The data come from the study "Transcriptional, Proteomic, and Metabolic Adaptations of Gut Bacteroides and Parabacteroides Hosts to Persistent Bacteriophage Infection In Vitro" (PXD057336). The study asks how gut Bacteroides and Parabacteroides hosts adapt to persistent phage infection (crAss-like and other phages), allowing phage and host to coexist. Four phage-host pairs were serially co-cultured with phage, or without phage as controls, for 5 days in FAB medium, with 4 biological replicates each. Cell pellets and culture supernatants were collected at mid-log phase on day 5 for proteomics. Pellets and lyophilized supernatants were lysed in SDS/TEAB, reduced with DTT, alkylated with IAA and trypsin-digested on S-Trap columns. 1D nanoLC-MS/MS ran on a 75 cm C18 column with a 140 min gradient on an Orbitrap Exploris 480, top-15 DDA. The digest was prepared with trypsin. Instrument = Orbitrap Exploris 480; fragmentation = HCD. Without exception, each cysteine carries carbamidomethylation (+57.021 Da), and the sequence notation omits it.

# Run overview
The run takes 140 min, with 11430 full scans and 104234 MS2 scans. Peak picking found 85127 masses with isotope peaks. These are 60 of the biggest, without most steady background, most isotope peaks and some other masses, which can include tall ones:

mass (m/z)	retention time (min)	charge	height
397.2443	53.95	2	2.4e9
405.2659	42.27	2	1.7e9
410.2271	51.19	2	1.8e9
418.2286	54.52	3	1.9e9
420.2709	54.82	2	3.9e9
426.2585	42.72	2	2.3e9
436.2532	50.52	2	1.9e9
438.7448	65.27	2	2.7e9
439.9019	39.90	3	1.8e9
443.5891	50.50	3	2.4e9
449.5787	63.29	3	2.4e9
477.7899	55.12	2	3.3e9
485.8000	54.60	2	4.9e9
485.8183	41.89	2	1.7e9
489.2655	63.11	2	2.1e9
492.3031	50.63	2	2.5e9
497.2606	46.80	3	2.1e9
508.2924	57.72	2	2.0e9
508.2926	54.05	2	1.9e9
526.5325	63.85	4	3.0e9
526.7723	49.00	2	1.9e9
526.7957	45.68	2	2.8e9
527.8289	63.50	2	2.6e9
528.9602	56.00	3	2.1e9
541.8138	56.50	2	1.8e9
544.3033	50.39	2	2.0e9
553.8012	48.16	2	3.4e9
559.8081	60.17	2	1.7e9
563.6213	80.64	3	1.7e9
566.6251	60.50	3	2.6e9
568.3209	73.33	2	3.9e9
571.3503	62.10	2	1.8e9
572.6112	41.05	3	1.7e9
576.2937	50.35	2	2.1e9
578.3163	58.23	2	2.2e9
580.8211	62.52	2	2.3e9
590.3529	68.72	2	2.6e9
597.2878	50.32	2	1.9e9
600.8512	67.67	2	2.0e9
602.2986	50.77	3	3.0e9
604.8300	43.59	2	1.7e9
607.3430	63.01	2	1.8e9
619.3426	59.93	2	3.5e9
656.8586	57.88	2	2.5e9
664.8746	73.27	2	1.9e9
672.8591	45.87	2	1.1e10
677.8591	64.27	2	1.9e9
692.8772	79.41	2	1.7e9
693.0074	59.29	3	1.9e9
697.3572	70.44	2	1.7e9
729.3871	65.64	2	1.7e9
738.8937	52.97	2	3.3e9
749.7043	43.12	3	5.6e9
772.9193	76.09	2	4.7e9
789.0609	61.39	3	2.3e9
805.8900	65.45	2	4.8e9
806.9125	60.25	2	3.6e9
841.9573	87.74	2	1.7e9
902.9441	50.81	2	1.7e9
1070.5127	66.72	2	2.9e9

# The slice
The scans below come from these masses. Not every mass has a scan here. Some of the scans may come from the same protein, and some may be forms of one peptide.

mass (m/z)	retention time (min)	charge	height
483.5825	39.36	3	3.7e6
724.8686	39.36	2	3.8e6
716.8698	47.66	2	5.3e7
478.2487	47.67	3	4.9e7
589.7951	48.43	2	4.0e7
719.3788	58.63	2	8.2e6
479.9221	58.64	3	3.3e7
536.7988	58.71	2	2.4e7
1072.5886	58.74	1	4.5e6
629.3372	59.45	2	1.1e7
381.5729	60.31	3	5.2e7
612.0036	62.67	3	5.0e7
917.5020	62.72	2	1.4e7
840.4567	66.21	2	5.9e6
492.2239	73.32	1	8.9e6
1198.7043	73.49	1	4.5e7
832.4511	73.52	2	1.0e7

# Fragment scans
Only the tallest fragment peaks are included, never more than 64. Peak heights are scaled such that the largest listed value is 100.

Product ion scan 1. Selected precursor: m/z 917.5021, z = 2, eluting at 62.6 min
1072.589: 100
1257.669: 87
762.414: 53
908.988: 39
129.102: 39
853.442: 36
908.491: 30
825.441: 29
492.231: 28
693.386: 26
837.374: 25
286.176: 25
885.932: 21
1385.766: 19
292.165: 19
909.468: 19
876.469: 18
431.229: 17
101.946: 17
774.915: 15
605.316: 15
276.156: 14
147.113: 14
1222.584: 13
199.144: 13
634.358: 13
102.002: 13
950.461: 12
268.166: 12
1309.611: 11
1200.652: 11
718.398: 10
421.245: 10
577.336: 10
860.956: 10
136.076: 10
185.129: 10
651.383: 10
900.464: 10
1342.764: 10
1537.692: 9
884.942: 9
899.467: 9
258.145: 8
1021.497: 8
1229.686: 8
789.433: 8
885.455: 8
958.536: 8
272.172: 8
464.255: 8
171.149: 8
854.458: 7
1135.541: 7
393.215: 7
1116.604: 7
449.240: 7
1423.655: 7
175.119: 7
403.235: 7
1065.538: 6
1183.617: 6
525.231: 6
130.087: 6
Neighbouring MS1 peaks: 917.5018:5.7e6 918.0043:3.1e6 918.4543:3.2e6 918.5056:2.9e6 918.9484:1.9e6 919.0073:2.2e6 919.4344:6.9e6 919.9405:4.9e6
Assignments:
| m/z | ion |
|---|---|
| 147.113 | y1 |
| 276.156 | y2 |
| 492.231 | y4 |
| 605.316 | y5 |
| 718.398 | y6 |
| 789.433 | y7 |
| 876.469 | y8 |
| 1072.589 | y10 |
| 1200.652 | y11 |
| 1257.669 | y12 |
| 1385.766 | y13 |
| 693.386 | y13²⁺ |
| 774.915 | y14²⁺ |
| 825.441 | y15²⁺ |
| 860.956 | y16²⁺ |
| 185.129 | b2 |
| 286.176 | b3 |
| 449.240 | b4 |
| 577.336 | b5 |
| 634.358 | b6 |
| 762.414 | b7 |
| 958.536 | b9 |
| 1116.604 | b11 |
| 1229.686 | b12 |
| 1342.764 | b13 |
| 129.102 | y1-H2O |
| 130.087 | y1-NH3 |
| 258.145 | y2-H2O |
| 1183.617 | y11-NH3 |
| 268.166 | b3-H2O |
| 431.229 | b4-H2O |
| 421.245 | a4 |
| 908.491 | precursor-H2O²⁺ |
| 908.988 | precursor-NH3²⁺ |
| 292.165 | YK internal |
| 393.215 | TYK internal |
| 136.076 | Imm-Y |
Proposed peptide: LATYKGQPVSALLSEEK
Probability: 0.99
Also possible: none in contention
Source protein: Malate dehydrogenase (mdh, A0A412NWD7, Bacteroides intestinalis)
Likely also present: VVVNNSSNAISTDDMIR, 2+, precursor 917.95. Ions: y1 175.119, b2 199.144, y7 837.374, y8 950.461, y9 1021.497, y10 1135.541, y12 1309.611, y13 1423.655, y14 1537.692

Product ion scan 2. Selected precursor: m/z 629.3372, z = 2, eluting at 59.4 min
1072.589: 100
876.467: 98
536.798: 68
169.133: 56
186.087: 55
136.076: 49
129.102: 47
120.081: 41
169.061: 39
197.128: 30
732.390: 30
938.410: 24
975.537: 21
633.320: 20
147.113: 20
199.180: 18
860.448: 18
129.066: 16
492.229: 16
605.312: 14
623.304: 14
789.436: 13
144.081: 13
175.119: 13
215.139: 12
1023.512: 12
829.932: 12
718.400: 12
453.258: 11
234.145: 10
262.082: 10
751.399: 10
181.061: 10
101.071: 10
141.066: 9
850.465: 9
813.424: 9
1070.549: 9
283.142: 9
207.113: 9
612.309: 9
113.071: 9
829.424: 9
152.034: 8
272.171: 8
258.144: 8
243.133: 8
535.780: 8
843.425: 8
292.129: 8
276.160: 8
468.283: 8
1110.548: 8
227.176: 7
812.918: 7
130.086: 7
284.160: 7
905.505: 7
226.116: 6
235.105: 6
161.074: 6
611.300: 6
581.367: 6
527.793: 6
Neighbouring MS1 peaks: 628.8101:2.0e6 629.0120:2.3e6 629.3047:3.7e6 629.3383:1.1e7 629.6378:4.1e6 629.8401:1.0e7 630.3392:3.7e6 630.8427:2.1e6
Relative to scan 1, the neutral mass is about 576.33 Da lighter. Recurring here: that scan's y1, y4, y5, y6, y7, y8 and y10. Moved by the same mass: that scan's b7 to 186.087 (b2 here).
Assignments:
| m/z | ion |
|---|---|
| 147.113 | y1 |
| 492.229 | y4 |
| 605.312 | y5 |
| 718.400 | y6 |
| 789.436 | y7 |
| 876.467 | y8 |
| 975.537 | y9 |
| 1072.589 | y10 |
| 536.798 | y10²⁺ |
| 186.087 | b2 |
| 283.142 | b3 |
| 129.102 | y1-H2O |
| 130.086 | y1-NH3 |
| 258.144 | y2-H2O |
| 527.793 | y10-H2O²⁺ |
| 169.061 | b2-NH3 |
| 169.133 | PV-CO internal |
| 197.128 | PV internal |
| 199.180 | LL-CO internal |
| 227.176 | LL internal |
| 284.160 | PVS internal |
| 468.283 | PVSAL internal |
| 581.367 | PVSALL internal |
| 101.071 | Imm-Q |
Proposed peptide: GQPVSALLSEEK
Probability: 0.99
Also possible: none in contention
Source protein: Malate dehydrogenase (mdh, A0A412NWD7, Bacteroides intestinalis)

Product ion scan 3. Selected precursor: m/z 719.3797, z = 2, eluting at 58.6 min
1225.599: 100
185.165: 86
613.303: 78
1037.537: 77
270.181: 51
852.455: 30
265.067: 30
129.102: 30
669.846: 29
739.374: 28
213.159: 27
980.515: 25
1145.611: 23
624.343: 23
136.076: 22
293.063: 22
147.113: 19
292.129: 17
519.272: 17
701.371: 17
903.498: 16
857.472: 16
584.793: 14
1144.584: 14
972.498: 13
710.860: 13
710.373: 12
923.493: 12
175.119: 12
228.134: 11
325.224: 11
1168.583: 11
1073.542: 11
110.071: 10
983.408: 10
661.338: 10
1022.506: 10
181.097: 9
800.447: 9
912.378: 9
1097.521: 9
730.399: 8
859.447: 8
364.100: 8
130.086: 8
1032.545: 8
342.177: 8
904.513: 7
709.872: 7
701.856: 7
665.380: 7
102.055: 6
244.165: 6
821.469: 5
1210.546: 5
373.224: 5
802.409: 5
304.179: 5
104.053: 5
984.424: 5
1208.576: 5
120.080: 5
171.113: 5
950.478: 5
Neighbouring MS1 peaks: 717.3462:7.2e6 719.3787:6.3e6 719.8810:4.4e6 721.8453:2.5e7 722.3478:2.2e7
Assignments:
| m/z | ion |
|---|---|
| 147.113 | y1 |
| 624.343 | y5 |
| 739.374 | y6 |
| 852.455 | y7 |
| 923.493 | y8 |
| 980.515 | y9 |
| 1037.537 | y10 |
| 519.272 | y10²⁺ |
| 1168.583 | y11 |
| 584.793 | y11²⁺ |
| 1225.599 | y12 |
| 613.303 | y12²⁺ |
| 669.846 | y13²⁺ |
| 213.159 | b2 |
| 270.181 | b3 |
| 1144.584 | b12 |
| 129.102 | y1-H2O |
| 130.086 | y1-NH3 |
| 1208.576 | y12-NH3 |
| 661.338 | y13-NH3²⁺ |
| 185.165 | a2 |
| 710.373 | precursor-H2O²⁺ |
| 710.860 | precursor-NH3²⁺ |
| 171.113 | IG internal |
| 304.179 | RF internal |
| 104.053 | Imm-M |
| 120.080 | Imm-F |
Proposed peptide: VIGMGGALDSSRFK
Probability: 0.99
Also possible: none in contention
Source protein: Malate dehydrogenase (mdh, A0A412NWD7, Bacteroides intestinalis)

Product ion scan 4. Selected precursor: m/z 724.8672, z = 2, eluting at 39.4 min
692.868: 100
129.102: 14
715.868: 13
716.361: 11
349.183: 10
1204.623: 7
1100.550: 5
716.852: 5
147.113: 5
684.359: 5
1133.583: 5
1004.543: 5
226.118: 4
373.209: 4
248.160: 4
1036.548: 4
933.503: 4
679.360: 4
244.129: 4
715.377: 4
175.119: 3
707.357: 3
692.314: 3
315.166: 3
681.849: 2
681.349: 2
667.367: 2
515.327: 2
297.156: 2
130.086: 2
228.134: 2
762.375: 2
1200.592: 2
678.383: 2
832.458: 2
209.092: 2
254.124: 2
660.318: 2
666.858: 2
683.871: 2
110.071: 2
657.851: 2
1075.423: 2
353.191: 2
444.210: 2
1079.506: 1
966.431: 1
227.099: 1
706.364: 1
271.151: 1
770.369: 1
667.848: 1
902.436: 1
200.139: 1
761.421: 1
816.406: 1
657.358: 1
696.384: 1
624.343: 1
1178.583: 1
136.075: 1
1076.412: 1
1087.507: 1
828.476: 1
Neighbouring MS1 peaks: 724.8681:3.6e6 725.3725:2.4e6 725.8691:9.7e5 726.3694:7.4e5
Assignments:
| m/z | ion |
|---|---|
| 175.119 | y1 |
| 349.183 | y3 |
| 762.375 | y8 |
| 966.431 | y10 |
| 1079.506 | y11 |
| 1178.583 | y12 |
| 667.848 | y13²⁺ |
| 271.151 | b2 |
| 1100.550 | b11 |
| 902.436 | y10-CH4SO |
| 254.124 | b2-NH3 |
| 353.191 | b3-NH3 |
| 1036.548 | b11-CH4SO |
| 692.868 | precursor-CH4SO²⁺ |
| 715.868 | precursor-H2O²⁺ |
| 716.361 | precursor-NH3²⁺ |
Proposed peptide: NRVIGM(+15.99)GGALDSSR
Probability: 0.99
Also possible: none in contention
Source protein: Malate dehydrogenase (mdh, A0A412NWD7, Bacteroides intestinalis)

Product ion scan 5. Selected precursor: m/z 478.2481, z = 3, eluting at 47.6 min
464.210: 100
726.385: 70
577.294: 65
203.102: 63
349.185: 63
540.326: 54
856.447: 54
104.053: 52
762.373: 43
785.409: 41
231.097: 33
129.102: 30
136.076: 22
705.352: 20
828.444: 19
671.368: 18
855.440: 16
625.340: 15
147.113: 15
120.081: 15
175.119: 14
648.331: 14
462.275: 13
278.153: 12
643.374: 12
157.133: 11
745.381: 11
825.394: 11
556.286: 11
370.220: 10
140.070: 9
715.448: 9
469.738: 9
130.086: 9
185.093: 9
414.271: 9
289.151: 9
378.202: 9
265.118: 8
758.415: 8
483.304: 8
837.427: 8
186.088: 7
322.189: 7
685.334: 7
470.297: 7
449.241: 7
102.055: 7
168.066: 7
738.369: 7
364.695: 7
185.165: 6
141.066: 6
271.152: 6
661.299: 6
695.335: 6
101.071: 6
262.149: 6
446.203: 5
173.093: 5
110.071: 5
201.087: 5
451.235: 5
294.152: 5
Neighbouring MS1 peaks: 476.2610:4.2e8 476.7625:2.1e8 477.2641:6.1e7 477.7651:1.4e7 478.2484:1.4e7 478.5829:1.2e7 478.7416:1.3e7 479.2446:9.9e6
Against scan 4, this peptide measures about 16.00 Da lighter. Shared peaks include scan 4's b2, y1, y3 and y8.
Assignments:
| m/z | ion |
|---|---|
| 175.119 | y1 |
| 262.149 | y2 |
| 349.185 | y3 |
| 464.210 | y4 |
| 577.294 | y5 |
| 289.151 | y5²⁺ |
| 648.331 | y6 |
| 705.352 | y7 |
| 762.373 | y8 |
| 271.152 | b2 |
| 370.220 | b3 |
| 483.304 | b4 |
| 540.326 | b5 |
| 671.368 | b6 |
| 364.695 | b7²⁺ |
| 785.409 | b8 |
| 856.447 | b9 |
| 446.203 | y4-H2O |
| 643.374 | a6 |
| 186.088 | GGA internal |
| 104.053 | Imm-M |
Proposed peptide: NRVIGMGGALDSSR
Probability: 0.99
Also possible: none in contention
Source protein: Malate dehydrogenase (mdh, A0A412NWD7, Bacteroides intestinalis)

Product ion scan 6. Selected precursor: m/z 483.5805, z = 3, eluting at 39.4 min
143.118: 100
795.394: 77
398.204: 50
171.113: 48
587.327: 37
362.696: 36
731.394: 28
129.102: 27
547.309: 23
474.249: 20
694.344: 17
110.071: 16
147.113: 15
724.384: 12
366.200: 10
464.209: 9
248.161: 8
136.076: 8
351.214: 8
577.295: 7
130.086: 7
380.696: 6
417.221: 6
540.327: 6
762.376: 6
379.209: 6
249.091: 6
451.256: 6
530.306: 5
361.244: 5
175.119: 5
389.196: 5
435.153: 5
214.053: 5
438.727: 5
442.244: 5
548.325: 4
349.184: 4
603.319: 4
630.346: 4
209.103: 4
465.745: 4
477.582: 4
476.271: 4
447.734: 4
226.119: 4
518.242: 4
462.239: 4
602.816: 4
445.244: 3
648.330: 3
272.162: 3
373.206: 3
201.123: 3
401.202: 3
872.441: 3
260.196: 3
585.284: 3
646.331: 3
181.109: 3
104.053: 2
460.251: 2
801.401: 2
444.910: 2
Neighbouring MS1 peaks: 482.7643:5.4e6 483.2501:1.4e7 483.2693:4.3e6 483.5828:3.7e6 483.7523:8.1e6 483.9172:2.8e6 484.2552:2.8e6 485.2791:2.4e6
The same neutral mass as scan 4, in a different charge state and at about the same time. Recurring here: scan 4's y1, y3 and y8.
Assignments:
| m/z | ion |
|---|---|
| 175.119 | y1 |
| 349.184 | y3 |
| 464.209 | y4 |
| 577.295 | y5 |
| 648.330 | y6 |
| 762.376 | y8 |
| 540.327 | b5 |
| 801.401 | b8 |
| 401.202 | b8²⁺ |
| 872.441 | b9 |
| 585.284 | b12-H2O²⁺ |
| 477.582 | precursor-H2O³⁺ |
| 104.053 | Imm-M |
Proposed peptide: NRVIGM(+15.99)GGALDSSR
Probability: 0.90
Also possible: none in contention
Source protein: Malate dehydrogenase (mdh, A0A412NWD7, Bacteroides intestinalis)
Likely also present: AVTM(+15.99)ADITK, 2+, precursor 483.25. Ions: y1 147.113, b2 171.113, y2 248.161, b3 272.162, y3 361.244, y4 476.271, y5 547.309, y6 694.344, y7 795.394

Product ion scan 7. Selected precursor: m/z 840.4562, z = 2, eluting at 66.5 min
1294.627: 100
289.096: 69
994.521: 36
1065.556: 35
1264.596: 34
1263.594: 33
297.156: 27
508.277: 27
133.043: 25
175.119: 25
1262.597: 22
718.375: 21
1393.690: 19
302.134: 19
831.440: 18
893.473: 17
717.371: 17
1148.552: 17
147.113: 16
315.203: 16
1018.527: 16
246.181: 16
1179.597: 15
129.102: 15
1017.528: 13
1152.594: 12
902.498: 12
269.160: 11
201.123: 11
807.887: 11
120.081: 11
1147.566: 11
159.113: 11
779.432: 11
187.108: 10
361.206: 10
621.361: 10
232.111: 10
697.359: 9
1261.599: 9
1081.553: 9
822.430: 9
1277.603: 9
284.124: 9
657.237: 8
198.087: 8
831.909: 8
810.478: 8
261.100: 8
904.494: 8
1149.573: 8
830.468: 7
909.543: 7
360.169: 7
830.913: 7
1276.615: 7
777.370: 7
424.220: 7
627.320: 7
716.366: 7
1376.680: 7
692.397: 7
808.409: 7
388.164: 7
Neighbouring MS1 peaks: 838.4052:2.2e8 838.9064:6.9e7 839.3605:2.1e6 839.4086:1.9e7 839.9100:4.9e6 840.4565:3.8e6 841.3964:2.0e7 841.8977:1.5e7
Assignments:
| m/z | ion |
|---|---|
| 147.113 | y1 |
| 893.473 | y9 |
| 994.521 | y10 |
| 1081.553 | y11 |
| 1152.594 | y12 |
| 201.123 | b2 |
| 1147.566 | b12 |
| 129.102 | y1-H2O |
| 831.440 | precursor-H2O²⁺ |
Proposed peptide: LSEVVASTM(+15.99)VGGATLTK
Probability: 0.90
Also possible: none in contention
Source protein: Malate dehydrogenase (mdh, A0A412NWD7, Bacteroides intestinalis)

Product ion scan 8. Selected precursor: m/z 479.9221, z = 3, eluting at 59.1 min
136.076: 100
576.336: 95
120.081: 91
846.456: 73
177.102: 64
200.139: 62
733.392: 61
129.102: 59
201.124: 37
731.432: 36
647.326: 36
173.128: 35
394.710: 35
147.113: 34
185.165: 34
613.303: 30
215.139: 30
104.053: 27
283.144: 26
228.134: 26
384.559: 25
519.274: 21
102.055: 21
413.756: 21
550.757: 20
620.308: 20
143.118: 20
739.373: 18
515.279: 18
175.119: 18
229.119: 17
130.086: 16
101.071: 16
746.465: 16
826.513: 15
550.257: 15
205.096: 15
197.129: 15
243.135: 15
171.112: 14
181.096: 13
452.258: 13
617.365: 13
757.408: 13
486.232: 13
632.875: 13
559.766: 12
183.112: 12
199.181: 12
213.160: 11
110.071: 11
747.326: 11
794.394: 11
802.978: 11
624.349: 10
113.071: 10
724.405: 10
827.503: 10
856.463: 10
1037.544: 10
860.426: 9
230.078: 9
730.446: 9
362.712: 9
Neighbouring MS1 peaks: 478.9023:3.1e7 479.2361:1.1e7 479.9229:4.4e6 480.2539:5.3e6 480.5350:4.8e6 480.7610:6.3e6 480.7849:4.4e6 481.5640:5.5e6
Same neutral mass as scan 3, in a different charge state and at about the same time. Recurring here: that scan's b2, y1, y5, y6, y10, y10²⁺ and y12²⁺.
Assignments:
| m/z | ion |
|---|---|
| 147.113 | y1 |
| 624.349 | y5 |
| 739.373 | y6 |
| 1037.544 | y10 |
| 519.274 | y10²⁺ |
| 613.303 | y12²⁺ |
| 213.160 | b2 |
| 129.102 | y1-H2O |
| 130.086 | y1-NH3 |
| 185.165 | a2 |
| 104.053 | Imm-M |
| 120.081 | Imm-F |
Proposed peptide: VIGMGGALDSSRFK
Probability: 0.90
Also possible: none in contention
Source protein: Malate dehydrogenase (mdh, A0A412NWD7, Bacteroides intestinalis)

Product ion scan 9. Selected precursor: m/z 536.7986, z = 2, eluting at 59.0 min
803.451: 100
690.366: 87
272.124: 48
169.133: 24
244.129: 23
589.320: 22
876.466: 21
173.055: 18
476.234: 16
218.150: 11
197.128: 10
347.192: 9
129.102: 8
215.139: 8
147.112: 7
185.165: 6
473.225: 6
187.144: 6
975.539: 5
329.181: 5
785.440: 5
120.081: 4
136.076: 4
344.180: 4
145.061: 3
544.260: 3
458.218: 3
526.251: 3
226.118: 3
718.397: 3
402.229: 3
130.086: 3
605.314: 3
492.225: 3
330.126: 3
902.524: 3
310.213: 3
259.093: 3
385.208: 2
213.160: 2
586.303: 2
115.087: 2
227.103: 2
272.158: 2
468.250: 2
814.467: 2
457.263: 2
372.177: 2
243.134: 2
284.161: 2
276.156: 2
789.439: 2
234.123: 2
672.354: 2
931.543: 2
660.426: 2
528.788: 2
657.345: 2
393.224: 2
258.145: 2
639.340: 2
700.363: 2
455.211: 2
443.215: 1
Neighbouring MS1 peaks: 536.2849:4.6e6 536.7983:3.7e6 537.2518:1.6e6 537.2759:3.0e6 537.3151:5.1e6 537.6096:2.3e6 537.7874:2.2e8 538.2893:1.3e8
Against scan 2, this peptide measures about 185.08 Da lighter. Recurring here: that scan's y1, y4, y5, y6, y7, y8 and y9.
Assignments:
| m/z | ion |
|---|---|
| 147.112 | y1 |
| 276.156 | y2 |
| 492.225 | y4 |
| 605.314 | y5 |
| 718.397 | y6 |
| 789.439 | y7 |
| 876.466 | y8 |
| 975.539 | y9 |
| 197.128 | b2 |
| 284.161 | b3 |
| 129.102 | y1-H2O |
| 130.086 | y1-NH3 |
| 258.145 | y2-H2O |
| 169.133 | a2 |
Proposed peptide: PVSALLSEEK
Probability: 0.98
Also possible: none in contention
Source protein: Malate dehydrogenase (mdh, A0A412NWD7, Bacteroides intestinalis)

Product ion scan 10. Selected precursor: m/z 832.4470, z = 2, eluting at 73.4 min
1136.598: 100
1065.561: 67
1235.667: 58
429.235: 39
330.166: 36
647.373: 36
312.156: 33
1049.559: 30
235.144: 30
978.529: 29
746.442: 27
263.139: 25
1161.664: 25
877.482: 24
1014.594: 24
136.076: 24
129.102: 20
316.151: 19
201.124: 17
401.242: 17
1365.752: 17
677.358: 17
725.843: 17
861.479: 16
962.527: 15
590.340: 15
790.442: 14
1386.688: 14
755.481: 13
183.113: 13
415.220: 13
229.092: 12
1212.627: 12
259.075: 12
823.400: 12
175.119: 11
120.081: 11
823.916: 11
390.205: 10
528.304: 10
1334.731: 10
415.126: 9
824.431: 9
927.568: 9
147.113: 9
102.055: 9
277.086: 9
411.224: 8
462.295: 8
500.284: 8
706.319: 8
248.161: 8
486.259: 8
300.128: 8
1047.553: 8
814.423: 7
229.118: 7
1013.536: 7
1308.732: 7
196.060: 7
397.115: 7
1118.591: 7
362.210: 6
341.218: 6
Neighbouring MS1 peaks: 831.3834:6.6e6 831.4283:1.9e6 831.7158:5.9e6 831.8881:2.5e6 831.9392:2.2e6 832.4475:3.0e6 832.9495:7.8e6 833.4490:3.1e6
Relative to scan 7, the neutral mass is about 16.02 Da lighter. Shared peaks include scan 7's b2 and y1. Shifted by that mass: that scan's y12 to 1136.598.
Assignments:
| m/z | ion |
|---|---|
| 147.113 | y1 |
| 248.161 | y2 |
| 462.295 | y4 |
| 647.373 | y7 |
| 746.442 | y8 |
| 877.482 | y9 |
| 978.529 | y10 |
| 1065.561 | y11 |
| 1136.598 | y12 |
| 1235.667 | y13 |
| 1334.731 | y14 |
| 201.124 | b2 |
| 330.166 | b3 |
| 429.235 | b4 |
| 528.304 | b5 |
| 129.102 | y1-H2O |
| 1047.553 | y11-H2O |
| 1118.591 | y12-H2O |
| 183.113 | b2-H2O |
| 312.156 | b3-H2O |
| 411.224 | b4-H2O |
| 401.242 | a4 |
| 229.118 | EV internal |
| 316.151 | SEV internal |
| 415.220 | SEVV internal |
| 102.055 | Imm-E |
Proposed peptide: LSEVVASTMVGGATLTK
Probability: 0.99
Also possible: none in contention
Source protein: Malate dehydrogenase (mdh, A0A412NWD7, Bacteroides intestinalis)
Likely also present: EM(+15.99)SSYSTALSSLTGGR, 2+, precursor 831.89. Ions: y1 175.119, b2 277.086, y7 677.358, y8 790.442, y9 861.479, y10 962.527, y11 1049.559, y12 1212.627, y14 1386.688

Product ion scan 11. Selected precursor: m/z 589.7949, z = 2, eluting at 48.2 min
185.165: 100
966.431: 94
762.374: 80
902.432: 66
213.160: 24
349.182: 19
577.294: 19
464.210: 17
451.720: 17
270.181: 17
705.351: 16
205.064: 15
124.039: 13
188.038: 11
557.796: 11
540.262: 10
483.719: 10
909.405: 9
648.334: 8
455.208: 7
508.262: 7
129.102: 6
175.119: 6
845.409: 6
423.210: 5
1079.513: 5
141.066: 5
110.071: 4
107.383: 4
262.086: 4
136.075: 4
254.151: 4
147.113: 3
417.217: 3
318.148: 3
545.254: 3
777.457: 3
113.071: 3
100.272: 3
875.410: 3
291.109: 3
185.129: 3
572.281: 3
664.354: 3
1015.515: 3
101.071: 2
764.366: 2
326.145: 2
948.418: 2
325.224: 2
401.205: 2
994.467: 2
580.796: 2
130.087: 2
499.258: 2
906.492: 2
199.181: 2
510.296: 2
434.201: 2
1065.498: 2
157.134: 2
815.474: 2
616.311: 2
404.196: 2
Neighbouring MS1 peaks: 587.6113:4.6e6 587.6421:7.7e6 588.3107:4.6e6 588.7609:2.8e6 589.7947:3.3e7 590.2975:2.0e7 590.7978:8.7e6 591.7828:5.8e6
Relative to scan 6, the neutral mass is about 270.14 Da lighter. The peaks in common include that scan's y1, y3, y4, y5, y6 and y8. Moved by the same mass: scan 6's b5 to 270.181 (b3 here).
Assignments:
| m/z | ion |
|---|---|
| 175.119 | y1 |
| 349.182 | y3 |
| 464.210 | y4 |
| 577.294 | y5 |
| 648.334 | y6 |
| 705.351 | y7 |
| 762.374 | y8 |
| 909.405 | y9 |
| 455.208 | y9²⁺ |
| 966.431 | y10 |
| 483.719 | y10²⁺ |
| 1079.513 | y11 |
| 540.262 | y11²⁺ |
| 213.160 | b2 |
| 270.181 | b3 |
| 417.217 | b4 |
| 845.409 | y9-CH4SO |
| 423.210 | y9-CH4SO²⁺ |
| 902.432 | y10-CH4SO |
| 948.418 | y10-H2O |
| 451.720 | y10-CH4SO²⁺ |
| 1015.515 | y11-CH4SO |
| 508.262 | y11-CH4SO²⁺ |
| 185.165 | a2 |
| 557.796 | precursor-CH4SO²⁺ |
| 580.796 | precursor-H2O²⁺ |
| 157.134 | AL-CO internal |
| 185.129 | AL internal |
| 205.064 | GM(+15.99) internal |
| 262.086 | GM(+15.99)G internal |
| 318.148 | IGM(+15.99) internal |
Proposed peptide: VIGM(+15.99)GGALDSSR
Probability: 0.99
Also possible: none in contention
Source protein: Malate dehydrogenase (mdh, A0A412NWD7, Bacteroides intestinalis)

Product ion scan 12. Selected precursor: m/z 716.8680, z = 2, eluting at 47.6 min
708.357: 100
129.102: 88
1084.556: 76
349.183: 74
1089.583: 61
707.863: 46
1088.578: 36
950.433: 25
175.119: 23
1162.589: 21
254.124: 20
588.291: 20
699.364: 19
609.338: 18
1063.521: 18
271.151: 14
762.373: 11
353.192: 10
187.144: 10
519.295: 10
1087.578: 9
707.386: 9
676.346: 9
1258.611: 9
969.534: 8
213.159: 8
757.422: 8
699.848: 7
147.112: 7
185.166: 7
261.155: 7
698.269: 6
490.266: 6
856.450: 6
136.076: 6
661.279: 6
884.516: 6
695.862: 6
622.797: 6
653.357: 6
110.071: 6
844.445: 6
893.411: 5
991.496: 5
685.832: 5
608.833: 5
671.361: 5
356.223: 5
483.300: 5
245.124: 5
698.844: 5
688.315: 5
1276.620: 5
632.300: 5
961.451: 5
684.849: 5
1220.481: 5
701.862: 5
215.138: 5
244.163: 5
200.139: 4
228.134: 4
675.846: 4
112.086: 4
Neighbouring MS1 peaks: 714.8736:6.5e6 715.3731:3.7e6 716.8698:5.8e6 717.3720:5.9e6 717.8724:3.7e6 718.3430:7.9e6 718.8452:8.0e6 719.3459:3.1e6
Same neutral mass as scan 5, at another charge and at about the same time. Shared peaks include that scan's b2, b4, b6, b9, y1, y3 and y8.
Assignments:
| m/z | ion |
|---|---|
| 175.119 | y1 |
| 349.183 | y3 |
| 762.373 | y8 |
| 893.411 | y9 |
| 950.433 | y10 |
| 1063.521 | y11 |
| 1162.589 | y12 |
| 271.151 | b2 |
| 483.300 | b4 |
| 671.361 | b6 |
| 856.450 | b9 |
| 969.534 | b10 |
| 1084.556 | b11 |
| 1258.611 | b13 |
| 245.124 | y2-NH3 |
| 254.124 | b2-NH3 |
| 353.192 | b3-NH3 |
| 653.357 | b6-H2O |
| 707.863 | precursor-H2O²⁺ |
| 708.357 | precursor-NH3²⁺ |
| 185.166 | VI-CO internal |
| 213.159 | VI internal |
| 112.086 | Imm-R-NH3 |
Proposed peptide: NRVIGMGGALDSSR
Probability: 0.99
Also possible: none in contention
Source protein: Malate dehydrogenase (mdh, A0A412NWD7, Bacteroides intestinalis)

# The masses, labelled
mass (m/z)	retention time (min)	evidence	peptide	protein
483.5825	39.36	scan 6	NRVIGM(+15.99)GGALDSSR	mdh
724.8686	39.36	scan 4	NRVIGM(+15.99)GGALDSSR	mdh
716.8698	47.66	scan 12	NRVIGMGGALDSSR	mdh
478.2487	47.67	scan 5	NRVIGMGGALDSSR	mdh
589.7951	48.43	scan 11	VIGM(+15.99)GGALDSSR	mdh
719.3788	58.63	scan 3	VIGMGGALDSSRFK	mdh
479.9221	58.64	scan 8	VIGMGGALDSSRFK	mdh
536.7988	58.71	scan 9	PVSALLSEEK	mdh
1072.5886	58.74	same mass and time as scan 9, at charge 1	PVSALLSEEK	mdh
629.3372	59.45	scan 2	GQPVSALLSEEK	mdh
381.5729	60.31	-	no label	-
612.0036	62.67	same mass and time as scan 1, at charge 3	LATYKGQPVSALLSEEK	mdh
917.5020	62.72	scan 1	LATYKGQPVSALLSEEK	mdh
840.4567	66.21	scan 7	LSEVVASTM(+15.99)VGGATLTK	mdh
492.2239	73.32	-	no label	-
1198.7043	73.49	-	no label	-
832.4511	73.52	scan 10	LSEVVASTMVGGATLTK	mdh

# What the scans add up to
- Scans 1, 2, 3, 4, 5, 6, 7, 8, 9, 10, 11 and 12: 7 peptides of Malate dehydrogenase (mdh, A0A412NWD7, Bacteroides intestinalis). These scans cover residues 139-154 and 187-220 of its 313 residues.